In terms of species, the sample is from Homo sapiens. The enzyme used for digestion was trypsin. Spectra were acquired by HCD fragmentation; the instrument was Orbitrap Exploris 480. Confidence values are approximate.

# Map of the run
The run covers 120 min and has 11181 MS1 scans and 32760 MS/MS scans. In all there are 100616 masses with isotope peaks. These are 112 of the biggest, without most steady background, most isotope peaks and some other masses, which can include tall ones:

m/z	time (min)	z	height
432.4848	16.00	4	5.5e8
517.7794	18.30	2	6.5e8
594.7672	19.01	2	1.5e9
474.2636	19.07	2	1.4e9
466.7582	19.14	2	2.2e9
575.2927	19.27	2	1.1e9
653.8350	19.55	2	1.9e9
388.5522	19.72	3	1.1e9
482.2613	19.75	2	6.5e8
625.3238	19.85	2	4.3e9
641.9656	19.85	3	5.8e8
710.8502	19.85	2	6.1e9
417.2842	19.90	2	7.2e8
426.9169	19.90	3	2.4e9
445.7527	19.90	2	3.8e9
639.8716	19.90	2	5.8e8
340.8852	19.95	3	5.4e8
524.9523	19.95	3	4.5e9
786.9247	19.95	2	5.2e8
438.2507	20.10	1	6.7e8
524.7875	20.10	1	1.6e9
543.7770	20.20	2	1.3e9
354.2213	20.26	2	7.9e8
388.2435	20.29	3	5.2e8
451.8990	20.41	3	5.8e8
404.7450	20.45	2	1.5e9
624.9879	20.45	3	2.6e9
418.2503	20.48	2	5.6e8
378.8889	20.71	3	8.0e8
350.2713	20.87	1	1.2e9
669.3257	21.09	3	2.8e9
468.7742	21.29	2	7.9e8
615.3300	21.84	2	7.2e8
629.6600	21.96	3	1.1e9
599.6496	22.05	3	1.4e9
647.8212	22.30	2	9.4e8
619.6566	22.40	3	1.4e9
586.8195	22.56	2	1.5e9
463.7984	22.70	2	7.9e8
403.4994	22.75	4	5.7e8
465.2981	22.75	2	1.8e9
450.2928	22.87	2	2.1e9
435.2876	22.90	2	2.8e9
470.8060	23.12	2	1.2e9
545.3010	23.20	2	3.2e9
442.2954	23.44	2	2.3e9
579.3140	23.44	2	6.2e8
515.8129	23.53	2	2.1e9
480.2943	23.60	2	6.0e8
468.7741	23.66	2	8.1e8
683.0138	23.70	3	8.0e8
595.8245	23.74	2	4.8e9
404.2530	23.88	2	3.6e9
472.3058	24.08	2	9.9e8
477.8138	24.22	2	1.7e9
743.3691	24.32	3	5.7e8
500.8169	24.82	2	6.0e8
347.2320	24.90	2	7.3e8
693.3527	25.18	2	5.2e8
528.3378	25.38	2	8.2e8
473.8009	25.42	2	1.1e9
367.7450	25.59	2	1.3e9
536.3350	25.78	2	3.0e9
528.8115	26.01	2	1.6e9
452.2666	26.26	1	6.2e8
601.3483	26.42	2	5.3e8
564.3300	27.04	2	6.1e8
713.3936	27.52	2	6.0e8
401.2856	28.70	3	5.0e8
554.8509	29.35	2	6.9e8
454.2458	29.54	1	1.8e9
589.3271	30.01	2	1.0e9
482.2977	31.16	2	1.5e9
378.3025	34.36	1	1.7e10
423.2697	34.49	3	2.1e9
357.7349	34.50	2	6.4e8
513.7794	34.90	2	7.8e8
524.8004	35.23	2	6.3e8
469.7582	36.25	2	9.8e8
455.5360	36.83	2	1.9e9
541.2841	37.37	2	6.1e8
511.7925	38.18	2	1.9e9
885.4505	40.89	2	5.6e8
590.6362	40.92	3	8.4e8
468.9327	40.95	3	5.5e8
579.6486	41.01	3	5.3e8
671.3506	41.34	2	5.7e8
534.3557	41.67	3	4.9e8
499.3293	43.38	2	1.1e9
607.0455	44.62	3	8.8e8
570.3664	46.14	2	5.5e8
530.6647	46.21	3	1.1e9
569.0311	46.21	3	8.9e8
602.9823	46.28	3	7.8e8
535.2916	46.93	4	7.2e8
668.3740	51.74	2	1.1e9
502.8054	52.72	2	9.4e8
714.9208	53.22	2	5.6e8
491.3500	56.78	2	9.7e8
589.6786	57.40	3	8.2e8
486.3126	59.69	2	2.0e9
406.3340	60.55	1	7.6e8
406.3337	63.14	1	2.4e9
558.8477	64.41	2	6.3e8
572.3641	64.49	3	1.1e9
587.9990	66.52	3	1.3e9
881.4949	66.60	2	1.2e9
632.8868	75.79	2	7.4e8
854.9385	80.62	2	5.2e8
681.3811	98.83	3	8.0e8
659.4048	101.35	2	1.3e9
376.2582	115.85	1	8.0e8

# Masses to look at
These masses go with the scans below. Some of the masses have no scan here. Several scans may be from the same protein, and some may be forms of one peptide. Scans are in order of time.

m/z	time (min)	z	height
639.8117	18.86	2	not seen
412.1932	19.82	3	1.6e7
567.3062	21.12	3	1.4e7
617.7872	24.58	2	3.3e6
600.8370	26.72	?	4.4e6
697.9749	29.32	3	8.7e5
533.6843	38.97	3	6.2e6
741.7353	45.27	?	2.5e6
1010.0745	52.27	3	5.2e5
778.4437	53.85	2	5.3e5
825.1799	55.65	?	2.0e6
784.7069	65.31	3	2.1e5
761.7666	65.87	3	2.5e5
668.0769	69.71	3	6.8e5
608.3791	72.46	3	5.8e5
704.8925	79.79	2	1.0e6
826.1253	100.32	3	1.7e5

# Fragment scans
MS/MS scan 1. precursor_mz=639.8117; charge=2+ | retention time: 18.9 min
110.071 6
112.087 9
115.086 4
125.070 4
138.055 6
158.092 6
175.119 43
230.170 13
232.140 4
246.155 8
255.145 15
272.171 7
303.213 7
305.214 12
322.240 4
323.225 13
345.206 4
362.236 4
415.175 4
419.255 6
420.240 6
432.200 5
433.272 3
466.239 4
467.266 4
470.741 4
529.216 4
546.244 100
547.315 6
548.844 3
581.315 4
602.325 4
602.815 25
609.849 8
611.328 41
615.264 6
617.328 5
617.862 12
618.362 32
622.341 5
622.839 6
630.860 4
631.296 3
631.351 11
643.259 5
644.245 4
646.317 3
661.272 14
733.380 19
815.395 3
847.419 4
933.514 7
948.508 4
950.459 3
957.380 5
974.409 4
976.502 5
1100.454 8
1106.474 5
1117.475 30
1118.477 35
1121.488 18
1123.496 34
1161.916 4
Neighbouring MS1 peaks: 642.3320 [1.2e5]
Assigned peaks: y1 +R = 175.12 | y2 +P = 272.17 | y3 +C(+57.02) = 432.20 | y4 +N = 546.24 | y5 +D = 661.27 | b1 +(+304.21)-N = 419.26 | b2 +Q = 547.32 | b4 +AD = 733.38 | b5 +N = 847.42 | y1-NH3 = 158.09 | y2-NH3 = 255.15 | y3-NH3 = 415.18 | y4-NH3 = 529.22 | y5-H2O = 643.26 | y5-NH3 = 644.25 | p-NH3^2+ = 631.30 | imm. R-NH3 = 112.09 | intact tag = 305.21
Leading candidate: (+304.21)-NQADNC(+57.02)PR (confident)

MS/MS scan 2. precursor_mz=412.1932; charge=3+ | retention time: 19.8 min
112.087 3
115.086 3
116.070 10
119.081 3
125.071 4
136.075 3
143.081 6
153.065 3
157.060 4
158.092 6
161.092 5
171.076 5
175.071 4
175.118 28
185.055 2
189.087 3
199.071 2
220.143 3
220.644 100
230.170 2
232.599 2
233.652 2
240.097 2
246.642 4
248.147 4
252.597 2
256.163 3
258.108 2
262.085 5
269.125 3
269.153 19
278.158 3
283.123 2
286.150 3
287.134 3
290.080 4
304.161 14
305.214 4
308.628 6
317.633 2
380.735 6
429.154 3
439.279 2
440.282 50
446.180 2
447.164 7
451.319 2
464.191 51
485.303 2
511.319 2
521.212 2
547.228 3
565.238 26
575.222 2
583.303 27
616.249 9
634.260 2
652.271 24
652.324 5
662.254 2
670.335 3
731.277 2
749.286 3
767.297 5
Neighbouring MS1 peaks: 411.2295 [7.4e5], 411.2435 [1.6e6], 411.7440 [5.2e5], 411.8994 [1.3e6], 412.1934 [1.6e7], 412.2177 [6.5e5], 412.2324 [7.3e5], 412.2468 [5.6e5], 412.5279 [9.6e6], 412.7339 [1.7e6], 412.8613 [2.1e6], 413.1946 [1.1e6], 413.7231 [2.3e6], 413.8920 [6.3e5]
Assigned peaks: y1 +R = 175.12 | y2 +E = 304.16 | y3 +C(+57.02) = 464.19 | y3^2+ = 232.60 | y4 +T = 565.24 | y4^2+ = 283.12 | y5 +S = 652.27 | y6 +D = 767.30 | b2 +(+304.21)-YD = 583.30 | b3 +S = 670.34 | y1-NH3 = 158.09 | y2-H2O = 286.15 | y2-NH3 = 287.13 | y3-H2O = 446.18 | y3-NH3 = 447.16 | y4-H2O = 547.23 | y5-H2O = 634.26 | y5-H2O^2+ = 317.63 | y6-H2O = 749.29 | b3-H2O = 652.32 | a1 = 440.28 | ST-CO internal = 161.09 | ST-H2O internal = 171.08 | ST internal = 189.09 | TC(+57.02) internal = 262.09 | C(+57.02)E internal = 290.08 | imm. R-NH3 = 112.09 | imm. Y = 136.08 | intact tag = 305.21
Leading candidate: (+304.21)-YDSTC(+57.02)ER (confident)

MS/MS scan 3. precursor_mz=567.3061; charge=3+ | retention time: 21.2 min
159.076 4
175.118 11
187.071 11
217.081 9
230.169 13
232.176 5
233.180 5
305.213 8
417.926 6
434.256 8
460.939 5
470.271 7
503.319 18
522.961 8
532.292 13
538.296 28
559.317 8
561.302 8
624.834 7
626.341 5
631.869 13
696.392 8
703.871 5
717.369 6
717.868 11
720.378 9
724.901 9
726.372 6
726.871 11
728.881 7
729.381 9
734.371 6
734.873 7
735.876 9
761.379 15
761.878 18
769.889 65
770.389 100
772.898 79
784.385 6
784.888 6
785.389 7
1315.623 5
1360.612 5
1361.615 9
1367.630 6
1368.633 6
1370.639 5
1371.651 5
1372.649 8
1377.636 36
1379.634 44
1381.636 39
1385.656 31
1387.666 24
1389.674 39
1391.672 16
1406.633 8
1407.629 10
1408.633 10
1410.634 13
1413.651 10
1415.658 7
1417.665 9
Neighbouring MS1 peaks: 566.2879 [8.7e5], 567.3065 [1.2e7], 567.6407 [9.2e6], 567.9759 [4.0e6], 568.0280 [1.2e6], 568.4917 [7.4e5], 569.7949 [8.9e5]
Assigned peaks: none
Leading candidate: no peptide assigned

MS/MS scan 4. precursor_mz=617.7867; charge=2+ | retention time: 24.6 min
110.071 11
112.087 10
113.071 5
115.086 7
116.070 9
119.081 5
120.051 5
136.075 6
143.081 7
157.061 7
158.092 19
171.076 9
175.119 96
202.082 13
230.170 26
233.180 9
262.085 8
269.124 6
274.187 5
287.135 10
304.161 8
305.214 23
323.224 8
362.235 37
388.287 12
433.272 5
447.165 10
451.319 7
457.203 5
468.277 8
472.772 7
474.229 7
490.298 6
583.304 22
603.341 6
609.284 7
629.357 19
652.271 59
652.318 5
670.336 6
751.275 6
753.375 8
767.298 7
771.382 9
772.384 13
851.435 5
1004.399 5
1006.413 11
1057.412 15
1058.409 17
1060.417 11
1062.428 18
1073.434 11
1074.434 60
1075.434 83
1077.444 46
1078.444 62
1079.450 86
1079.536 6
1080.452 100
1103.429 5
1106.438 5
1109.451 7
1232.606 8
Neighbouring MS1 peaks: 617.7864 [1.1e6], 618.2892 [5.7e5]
The same neutral mass as scan 2, in a different charge state, but 5 min later. Shared peaks include scan 2's b2, b3, y1, y2, y5 and y6.
Assigned peaks: y1 +R = 175.12 | y2 +E = 304.16 | y5 +STC(+57.02) = 652.27 | y6 +D = 767.30 | b1 +(+304.21)-Y = 468.28 | b2 +D = 583.30 | b3 +S = 670.34 | b4 +T = 771.38 | y1-NH3 = 158.09 | y2-NH3 = 287.14 | y3-NH3 = 447.17 | b4-H2O = 753.38 | imm. R-NH3 = 112.09 | imm. Y = 136.08 | intact tag = 305.21
Leading candidate: (+304.21)-YDSTC(+57.02)ER (confident)

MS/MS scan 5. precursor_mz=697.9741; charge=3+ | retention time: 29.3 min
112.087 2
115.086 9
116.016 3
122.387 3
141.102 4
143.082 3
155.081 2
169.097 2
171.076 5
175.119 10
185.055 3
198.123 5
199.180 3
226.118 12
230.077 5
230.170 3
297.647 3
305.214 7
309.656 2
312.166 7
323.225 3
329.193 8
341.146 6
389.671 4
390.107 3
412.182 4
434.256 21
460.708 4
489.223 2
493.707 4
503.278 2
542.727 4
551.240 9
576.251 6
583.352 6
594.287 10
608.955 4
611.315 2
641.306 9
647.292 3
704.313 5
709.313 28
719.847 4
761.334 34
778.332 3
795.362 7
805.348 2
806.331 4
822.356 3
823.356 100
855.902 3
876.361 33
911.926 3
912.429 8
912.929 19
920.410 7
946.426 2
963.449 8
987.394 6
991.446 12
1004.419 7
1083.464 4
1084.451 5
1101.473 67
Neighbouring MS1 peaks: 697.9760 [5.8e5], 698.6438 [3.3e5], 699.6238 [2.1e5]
Assigned peaks: y1 +R = 175.12 | y3 +PG = 329.19 | y4 +C(+57.02) = 489.22 | y5 +S = 576.25 | y6 +A = 647.29 | y7 +G = 704.31 | y8 +G = 761.33 | y9 +N(+0.98) = 876.36 | y10 +Q = 1004.42 | y11 +P = 1101.47 | y11^2+ = 551.24 | b1 +(+304.21)-E = 434.26 | b2 +C(+57.02) = 594.29 | b3 +D = 709.31 | b4 +N = 823.36 | b5 +P = 920.41 | b6 +A = 991.45 | y3-NH3 = 312.17 | y10-NH3 = 987.39 | y10-H2O^2+ = 493.71 | y11-H2O = 1083.46 | y11-NH3 = 1084.45 | y11-NH3^2+ = 542.73 | b4-H2O = 805.35 | b4-NH3 = 806.33 | a4 = 795.36 | a6 = 963.45 | PA-CO internal = 141.10 | PG internal = 155.08 | PA internal = 169.10 | PQ-CO internal = 198.12 | PQ internal = 226.12 | DN internal = 230.08 | PQN(+0.98) internal = 341.15 | C(+57.02)DN internal = 390.11 | APQN(+0.98) internal = 412.18 | imm. R-NH3 = 112.09 | intact tag = 305.21
Leading candidate: (+304.21)-EC(+57.02)DNPAPQN(+0.98)GGASC(+57.02)PGR (confident)

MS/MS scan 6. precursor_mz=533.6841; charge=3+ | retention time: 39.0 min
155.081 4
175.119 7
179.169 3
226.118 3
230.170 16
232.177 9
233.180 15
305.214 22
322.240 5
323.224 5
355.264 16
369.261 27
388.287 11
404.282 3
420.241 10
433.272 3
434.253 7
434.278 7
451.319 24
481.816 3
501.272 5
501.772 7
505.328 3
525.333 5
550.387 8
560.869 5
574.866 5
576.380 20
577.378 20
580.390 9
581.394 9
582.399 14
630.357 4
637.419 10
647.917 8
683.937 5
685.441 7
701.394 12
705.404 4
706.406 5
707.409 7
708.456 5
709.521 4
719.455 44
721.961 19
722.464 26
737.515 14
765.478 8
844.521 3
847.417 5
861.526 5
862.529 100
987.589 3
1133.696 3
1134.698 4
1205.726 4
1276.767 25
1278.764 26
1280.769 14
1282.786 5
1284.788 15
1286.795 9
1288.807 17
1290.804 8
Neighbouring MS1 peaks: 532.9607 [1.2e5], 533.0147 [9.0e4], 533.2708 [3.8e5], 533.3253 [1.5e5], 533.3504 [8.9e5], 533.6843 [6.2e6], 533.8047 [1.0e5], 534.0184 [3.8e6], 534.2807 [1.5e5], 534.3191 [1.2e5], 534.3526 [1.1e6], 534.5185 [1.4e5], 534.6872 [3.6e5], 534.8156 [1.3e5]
Assigned peaks: y1 +K(+304.21) = 451.32 | y2 +V = 550.39 | y3 +S = 637.42 | y4 +A = 708.46 | y5 +G = 765.48 | y6 +P = 862.53 | b1 +(+304.21)-K(+304.21) = 737.52 | b1^2+ = 369.26 | b4^2+ +PGA = 481.82 | b5^2+ +S = 525.33 | b6^2+ +V = 574.87 | y6-H2O = 844.52 | a1 = 709.52 | PGA internal = 226.12 | intact tag = 305.21
Leading candidate: (+304.21)-K(+304.21)PGASVK(+304.21) (confident)

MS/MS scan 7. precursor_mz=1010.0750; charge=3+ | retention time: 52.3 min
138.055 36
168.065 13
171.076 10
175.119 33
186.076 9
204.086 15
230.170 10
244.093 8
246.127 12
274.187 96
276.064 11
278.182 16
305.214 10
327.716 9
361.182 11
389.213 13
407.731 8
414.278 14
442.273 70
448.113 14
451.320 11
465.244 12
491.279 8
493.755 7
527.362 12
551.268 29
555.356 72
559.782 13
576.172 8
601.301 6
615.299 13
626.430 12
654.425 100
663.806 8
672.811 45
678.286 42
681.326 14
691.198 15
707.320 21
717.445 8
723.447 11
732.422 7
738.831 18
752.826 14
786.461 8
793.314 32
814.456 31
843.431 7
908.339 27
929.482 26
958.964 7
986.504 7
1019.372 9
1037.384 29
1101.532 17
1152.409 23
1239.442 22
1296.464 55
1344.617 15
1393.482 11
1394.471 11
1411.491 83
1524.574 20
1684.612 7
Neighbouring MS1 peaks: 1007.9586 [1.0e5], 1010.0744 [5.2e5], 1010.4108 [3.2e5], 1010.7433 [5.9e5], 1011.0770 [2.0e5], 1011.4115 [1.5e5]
Assigned peaks: y1 +R = 175.12 | y2 +V = 274.19 | y3 +D = 389.21 | y5 +C(+57.02)E = 678.29 | y6 +D = 793.31 | y7 +D = 908.34 | y8 +E = 1037.38 | y9 +D = 1152.41 | y10 +S = 1239.44 | y11 +G = 1296.46 | y12 +D = 1411.49 | y13 +L = 1524.57 | y14 +C(+57.02) = 1684.61 | b1 +(+304.21)-H = 442.27 | b2 +L = 555.36 | b2^2+ = 278.18 | b3 +V = 654.43 | b3^2+ = 327.72 | b4 +C(+57.02) = 814.46 | b4^2+ = 407.73 | b5 +N(+0.98) = 929.48 | b5^2+ = 465.24 | b6 +G = 986.50 | b6^2+ = 493.76 | b7 +D = 1101.53 | b7^2+ = 551.27 | b8^2+ +Q = 615.30 | b9 +D = 1344.62 | b9^2+ = 672.81 | b10^2+ +C(+57.02) = 752.83 | y8-H2O = 1019.37 | y12-H2O = 1393.48 | y12-NH3 = 1394.47 | b9-H2O^2+ = 663.81 | a1 = 414.28 | a2 = 527.36 | a3 = 626.43 | a4 = 786.46 | DQ internal = 244.09 | C(+57.02)N(+0.98) internal = 276.06 | C(+57.02)N(+0.98)GD internal = 448.11 | intact tag = 305.21
Leading candidate: (+304.21)-HLVC(+57.02)N(+0.98)GDQDC(+57.02)LDGSDEDDC(+57.02)EDVR (confident)

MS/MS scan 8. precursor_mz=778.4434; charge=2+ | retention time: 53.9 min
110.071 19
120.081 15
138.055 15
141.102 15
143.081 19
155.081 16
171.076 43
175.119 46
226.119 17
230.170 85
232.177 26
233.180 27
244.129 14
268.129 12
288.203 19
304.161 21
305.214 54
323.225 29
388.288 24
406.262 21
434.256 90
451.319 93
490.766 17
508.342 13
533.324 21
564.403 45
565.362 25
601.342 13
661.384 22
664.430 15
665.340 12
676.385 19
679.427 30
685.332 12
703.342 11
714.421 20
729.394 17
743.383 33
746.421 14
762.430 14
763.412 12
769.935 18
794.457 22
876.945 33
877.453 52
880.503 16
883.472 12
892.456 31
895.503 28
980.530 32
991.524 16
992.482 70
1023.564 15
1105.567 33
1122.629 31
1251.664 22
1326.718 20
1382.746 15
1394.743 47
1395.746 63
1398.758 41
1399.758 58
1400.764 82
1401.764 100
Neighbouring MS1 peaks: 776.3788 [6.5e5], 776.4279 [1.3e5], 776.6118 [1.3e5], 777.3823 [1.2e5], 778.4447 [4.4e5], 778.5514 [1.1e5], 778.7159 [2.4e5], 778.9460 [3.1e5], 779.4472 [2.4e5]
Assigned peaks: y1 +K(+304.21) = 451.32 | y2 +N = 565.36 | y3 +V = 664.43 | y5 +SE = 880.50 | y7 +LE = 1122.63 | b1 +(+304.21)-E = 434.26 | b3 +LE = 676.39 | b4 +S = 763.41 | b5 +E = 892.46 | b6 +V = 991.52 | b7 +N = 1105.57 | a1 = 406.26 | p-NH3^2+ = 769.94 | intact tag = 305.21
Leading candidate: (+304.21)-ELESEVNK(+304.21) (confident)

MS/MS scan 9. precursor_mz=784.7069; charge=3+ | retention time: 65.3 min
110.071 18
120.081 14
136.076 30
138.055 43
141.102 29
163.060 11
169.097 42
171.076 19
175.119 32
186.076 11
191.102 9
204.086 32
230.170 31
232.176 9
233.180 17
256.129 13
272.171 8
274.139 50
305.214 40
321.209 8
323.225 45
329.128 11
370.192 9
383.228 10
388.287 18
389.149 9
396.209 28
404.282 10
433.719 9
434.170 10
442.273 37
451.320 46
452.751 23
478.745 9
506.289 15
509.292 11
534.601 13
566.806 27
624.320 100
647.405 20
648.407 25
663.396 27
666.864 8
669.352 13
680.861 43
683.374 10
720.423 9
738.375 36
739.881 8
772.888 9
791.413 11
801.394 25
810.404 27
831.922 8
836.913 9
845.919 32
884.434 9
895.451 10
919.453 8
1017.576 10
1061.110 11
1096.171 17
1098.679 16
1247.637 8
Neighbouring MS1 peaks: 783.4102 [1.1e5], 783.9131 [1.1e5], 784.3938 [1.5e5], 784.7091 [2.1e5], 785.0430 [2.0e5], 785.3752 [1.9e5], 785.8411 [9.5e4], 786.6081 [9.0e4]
Assigned peaks: y3 +PAS = 274.14 | y4 +C(+57.02) = 434.17 | b1 +(+304.21)-H = 442.27 | b4 +PHD = 791.41 | b4^2+ = 396.21 | b5^2+ +I = 452.75 | b6 +I = 1017.58 | b6^2+ = 509.29 | b7^2+ +D = 566.81 | b8 +D = 1247.64 | b8^2+ = 624.32 | b9^2+ +I = 680.86 | b10^2+ +N(+0.98) = 738.38 | b12^2+ +SG = 810.40 | b13^2+ +A = 845.92 | b14^2+ +V = 895.45 | y3-H2O = 256.13 | b11-H2O^2+ = 772.89 | b12-H2O^2+ = 801.39 | b13-H2O^2+ = 836.91 | PA-CO internal = 141.10 | PA internal = 169.10 | C(+57.02)PA internal = 329.13 | VEC(+57.02) internal = 389.15 | imm. H = 110.07 | intact tag = 305.21
Leading candidate: (+304.21)-HPHDIIDDIN(+0.98)SGAVEC(+57.02)PAS (confident)

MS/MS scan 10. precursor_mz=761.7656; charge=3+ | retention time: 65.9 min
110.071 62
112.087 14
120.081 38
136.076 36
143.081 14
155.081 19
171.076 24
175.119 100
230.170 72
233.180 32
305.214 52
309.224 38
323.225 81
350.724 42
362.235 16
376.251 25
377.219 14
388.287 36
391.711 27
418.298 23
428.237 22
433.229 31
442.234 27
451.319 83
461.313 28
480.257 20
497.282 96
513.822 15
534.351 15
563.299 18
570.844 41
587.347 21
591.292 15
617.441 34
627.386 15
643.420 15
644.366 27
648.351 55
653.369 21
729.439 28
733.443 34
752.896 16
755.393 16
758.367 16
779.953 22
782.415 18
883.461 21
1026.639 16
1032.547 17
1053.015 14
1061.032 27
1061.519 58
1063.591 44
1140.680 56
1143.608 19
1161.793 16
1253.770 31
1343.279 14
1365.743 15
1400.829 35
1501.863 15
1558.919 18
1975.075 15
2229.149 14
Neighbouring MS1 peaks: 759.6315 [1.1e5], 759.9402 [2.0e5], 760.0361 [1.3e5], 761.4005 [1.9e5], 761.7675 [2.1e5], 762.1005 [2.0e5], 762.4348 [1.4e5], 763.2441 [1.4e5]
Assigned peaks: y1 +R = 175.12 | y4 +PPQ = 497.28 | y6 +PK(+304.21) = 1026.64 | y6^2+ = 513.82 | y8 +GG = 1140.68 | y8^2+ = 570.84 | y9 +L = 1253.77 | y9^2+ = 627.39 | y10 +F = 1400.83 | y12^2+ +GT = 779.95 | b1 +(+304.21)-R = 461.31 | b4 +LC(+47.98)G = 782.42 | b4^2+ = 391.71 | b5 +T = 883.46 | b5^2+ = 442.23 | b7 +FL = 1143.61 | y4-NH3 = 480.26 | b5-H2O^2+ = 433.23 | imm. R-NH3 = 112.09 | imm. F = 120.08 | intact tag = 305.21
Leading candidate: (+304.21)-RLC(+47.98)GTFLGGPK(+304.21)PPQR (fairly confident)

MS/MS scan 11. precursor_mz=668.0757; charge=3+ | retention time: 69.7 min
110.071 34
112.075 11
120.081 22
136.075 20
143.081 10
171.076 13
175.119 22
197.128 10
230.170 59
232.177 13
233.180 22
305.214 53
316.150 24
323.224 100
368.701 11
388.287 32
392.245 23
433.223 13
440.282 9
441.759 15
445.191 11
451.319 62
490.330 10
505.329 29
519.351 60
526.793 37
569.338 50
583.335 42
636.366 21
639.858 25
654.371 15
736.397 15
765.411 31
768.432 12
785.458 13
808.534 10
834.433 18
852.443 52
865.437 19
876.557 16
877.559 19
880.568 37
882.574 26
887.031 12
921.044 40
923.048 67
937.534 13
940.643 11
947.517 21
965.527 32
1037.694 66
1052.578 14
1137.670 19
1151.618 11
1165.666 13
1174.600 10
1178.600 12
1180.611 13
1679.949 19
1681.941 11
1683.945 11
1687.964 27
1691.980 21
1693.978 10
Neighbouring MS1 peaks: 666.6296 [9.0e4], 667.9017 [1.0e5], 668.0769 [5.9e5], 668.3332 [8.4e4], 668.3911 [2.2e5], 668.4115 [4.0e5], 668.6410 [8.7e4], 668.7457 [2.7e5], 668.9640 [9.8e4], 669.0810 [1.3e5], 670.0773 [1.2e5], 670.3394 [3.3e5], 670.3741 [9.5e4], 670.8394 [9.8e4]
Assigned peaks: y1 +K(+304.21) = 451.32 | y3 +GK(+304.21) = 940.64 | y4 +P = 1037.69 | y4^2+ = 519.35 | b1 +(+304.21)-S = 392.25 | b2 +L = 505.33 | b3 +M = 636.37 | b4 +E = 765.41 | b5 +S = 852.44 | b6 +L = 965.53 | b5-H2O = 834.43 | b6-H2O = 947.52 | a6 = 937.53 | intact tag = 305.21
Leading candidate: (+304.21)-SLMESLPGK(+304.21)K(+304.21) (confident)

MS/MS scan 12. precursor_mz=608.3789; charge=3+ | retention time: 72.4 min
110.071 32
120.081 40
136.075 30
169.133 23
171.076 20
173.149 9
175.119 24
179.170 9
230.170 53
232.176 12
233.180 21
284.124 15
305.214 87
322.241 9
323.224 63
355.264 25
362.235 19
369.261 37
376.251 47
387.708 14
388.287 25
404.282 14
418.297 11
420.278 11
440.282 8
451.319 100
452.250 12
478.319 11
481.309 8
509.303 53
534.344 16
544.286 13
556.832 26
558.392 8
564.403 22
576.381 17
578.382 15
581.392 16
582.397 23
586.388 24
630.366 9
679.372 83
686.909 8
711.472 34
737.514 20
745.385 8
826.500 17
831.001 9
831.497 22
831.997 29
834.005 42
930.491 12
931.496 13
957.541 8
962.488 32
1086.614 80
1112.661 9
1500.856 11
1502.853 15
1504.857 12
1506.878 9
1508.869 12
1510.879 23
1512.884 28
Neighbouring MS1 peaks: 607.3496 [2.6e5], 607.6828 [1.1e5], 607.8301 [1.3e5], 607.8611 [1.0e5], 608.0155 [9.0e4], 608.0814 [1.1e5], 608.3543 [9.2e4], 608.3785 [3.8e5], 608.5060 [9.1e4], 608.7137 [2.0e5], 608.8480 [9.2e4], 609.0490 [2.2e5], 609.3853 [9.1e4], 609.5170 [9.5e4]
Assigned peaks: y1 +K(+304.21) = 451.32 | y2 +L = 564.40 | y3 +F = 711.47 | y4 +N(+0.98) = 826.50 | y6 +PY = 1086.61 | b1 +(+304.21)-K(+304.21) = 737.51 | b1^2+ = 369.26 | b4 +PYN(+0.98) = 1112.66 | b4^2+ = 556.83 | b5^2+ +F = 630.37 | b6^2+ +L = 686.91 | imm. F = 120.08 | imm. Y = 136.08 | intact tag = 305.21
Leading candidate: (+304.21)-K(+304.21)PYN(+0.98)FLK(+304.21) (confident)

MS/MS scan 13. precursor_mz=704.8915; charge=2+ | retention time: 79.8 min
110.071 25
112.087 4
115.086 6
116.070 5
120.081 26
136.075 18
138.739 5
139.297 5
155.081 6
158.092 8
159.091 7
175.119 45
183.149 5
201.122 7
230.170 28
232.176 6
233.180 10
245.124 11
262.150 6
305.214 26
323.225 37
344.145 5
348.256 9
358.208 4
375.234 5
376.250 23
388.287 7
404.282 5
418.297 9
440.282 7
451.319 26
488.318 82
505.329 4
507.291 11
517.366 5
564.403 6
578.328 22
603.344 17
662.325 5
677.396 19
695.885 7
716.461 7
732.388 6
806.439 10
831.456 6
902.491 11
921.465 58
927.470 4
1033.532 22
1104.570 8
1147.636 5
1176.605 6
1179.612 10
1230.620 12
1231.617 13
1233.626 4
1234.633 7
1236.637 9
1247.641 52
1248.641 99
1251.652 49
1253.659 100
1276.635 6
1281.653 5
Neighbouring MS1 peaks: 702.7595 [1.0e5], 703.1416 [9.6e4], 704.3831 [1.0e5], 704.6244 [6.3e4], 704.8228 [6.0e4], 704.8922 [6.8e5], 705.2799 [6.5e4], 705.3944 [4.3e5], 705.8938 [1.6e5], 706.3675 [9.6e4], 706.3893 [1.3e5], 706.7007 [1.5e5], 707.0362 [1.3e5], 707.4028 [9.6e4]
Assigned peaks: y1 +R = 175.12 | y2 +S = 262.15 | y3 +I = 375.23 | y4 +I = 488.32 | y5 +D = 603.34 | y6 +E = 732.39 | y7 +V = 831.46 | y8 +A = 902.49 | y9 +M = 1033.53 | b1 +(+304.21)-A = 376.25 | b2 +M = 507.29 | b3 +A = 578.33 | b4 +V = 677.40 | b5 +E = 806.44 | b6 +D = 921.47 | b8 +II = 1147.64 | y1-NH3 = 158.09 | y2-NH3 = 245.12 | y3-NH3 = 358.21 | a1 = 348.26 | p-H2O^2+ = 695.89 | VED internal = 344.15 | imm. R-NH3 = 112.09 | intact tag = 305.21
Leading candidate: (+304.21)-AMAVEDIISR (confident)

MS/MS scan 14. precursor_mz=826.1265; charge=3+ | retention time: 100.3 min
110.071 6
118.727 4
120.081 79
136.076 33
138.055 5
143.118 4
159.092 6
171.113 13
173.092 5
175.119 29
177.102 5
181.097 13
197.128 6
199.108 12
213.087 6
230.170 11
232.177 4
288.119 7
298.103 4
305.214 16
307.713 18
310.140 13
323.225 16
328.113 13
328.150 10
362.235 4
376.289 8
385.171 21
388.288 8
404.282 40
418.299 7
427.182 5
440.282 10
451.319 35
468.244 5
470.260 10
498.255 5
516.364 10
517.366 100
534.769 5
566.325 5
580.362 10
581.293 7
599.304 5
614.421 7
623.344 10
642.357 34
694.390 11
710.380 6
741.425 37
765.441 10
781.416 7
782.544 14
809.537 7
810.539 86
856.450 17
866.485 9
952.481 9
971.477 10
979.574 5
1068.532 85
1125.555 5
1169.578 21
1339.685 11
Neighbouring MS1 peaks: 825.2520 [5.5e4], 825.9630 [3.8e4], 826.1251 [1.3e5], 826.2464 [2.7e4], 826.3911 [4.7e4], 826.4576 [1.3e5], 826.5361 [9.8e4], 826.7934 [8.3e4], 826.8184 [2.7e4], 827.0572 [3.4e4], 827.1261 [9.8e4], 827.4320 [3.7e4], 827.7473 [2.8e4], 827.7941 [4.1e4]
Assigned peaks: y1 +R = 175.12 | y3^2+ +AD = 181.10 | y6 +PAL = 642.36 | y7 +V = 741.43 | y8 +D = 856.45 | y9 +D = 971.48 | y10 +P = 1068.53 | y10^2+ = 534.77 | y11 +T = 1169.58 | y13 +GL = 1339.69 | b1 +(+304.21)-V = 404.28 | b2 +L = 517.37 | b3 +P = 614.42 | b5 +PV = 810.54 | a1 = 376.29 | a5 = 782.54 | GL-CO internal = 143.12 | GL internal = 171.11 | PV internal = 197.13 | PT internal = 199.11 | PD internal = 213.09 | TEG internal = 288.12 | PTE-H2O internal = 310.14 | PDD internal = 328.11 | PTE internal = 328.15 | PTEG internal = 385.17 | PDDV internal = 427.18 | PALAD internal = 468.24 | PTEGL internal = 498.26 | PVPTEG internal = 581.29 | PTEGLT internal = 599.30 | intact tag = 305.21
Leading candidate: (+304.21)-VLPPVPTEGLTPDDVPALADR (confident)

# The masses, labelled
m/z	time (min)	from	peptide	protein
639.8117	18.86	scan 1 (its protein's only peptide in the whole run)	(+304.21)-NQADNC(+57.02)PR	COMP (rests on one peptide)
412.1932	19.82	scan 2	(+304.21)-YDSTC(+57.02)ER	C8A
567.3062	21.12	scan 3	unassigned	-
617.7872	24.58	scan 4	(+304.21)-YDSTC(+57.02)ER	C8A
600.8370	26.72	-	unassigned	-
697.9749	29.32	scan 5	(+304.21)-EC(+57.02)DNPAPQN(+0.98)GGASC(+57.02)PGR	C8A
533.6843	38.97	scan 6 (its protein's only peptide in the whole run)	(+304.21)-K(+304.21)PGASVK(+304.21)	IGHV1-2 (or a close relative) (rests on one peptide)
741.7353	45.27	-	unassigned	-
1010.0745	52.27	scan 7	(+304.21)-HLVC(+57.02)N(+0.98)GDQDC(+57.02)LDGSDEDDC(+57.02)EDVR	C8A
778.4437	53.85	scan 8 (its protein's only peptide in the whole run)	(+304.21)-ELESEVNK(+304.21)	FGL2 (rests on one peptide)
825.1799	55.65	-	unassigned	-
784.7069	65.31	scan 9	(+304.21)-HPHDIIDDIN(+0.98)SGAVEC(+57.02)PAS	RPL12
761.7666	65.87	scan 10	(+304.21)-RLC(+47.98)GTFLGGPK(+304.21)PPQR	CTSB
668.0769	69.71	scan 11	(+304.21)-SLMESLPGK(+304.21)K(+304.21)	TNFRSF11B
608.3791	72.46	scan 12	(+304.21)-K(+304.21)PYN(+0.98)FLK(+304.21)	C8A
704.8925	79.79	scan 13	(+304.21)-AMAVEDIISR	C8A
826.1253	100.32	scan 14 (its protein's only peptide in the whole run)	(+304.21)-VLPPVPTEGLTPDDVPALADR	AGPAT1 (rests on one peptide)

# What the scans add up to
- Scans 2, 4, 5, 7, 12 and 13: 5 peptides of Complement component C8 alpha chain (C8A, P07357). These scans cover residues 112-134, 190-196, 208-214, 413-422 and 561-577 of its 584 residues.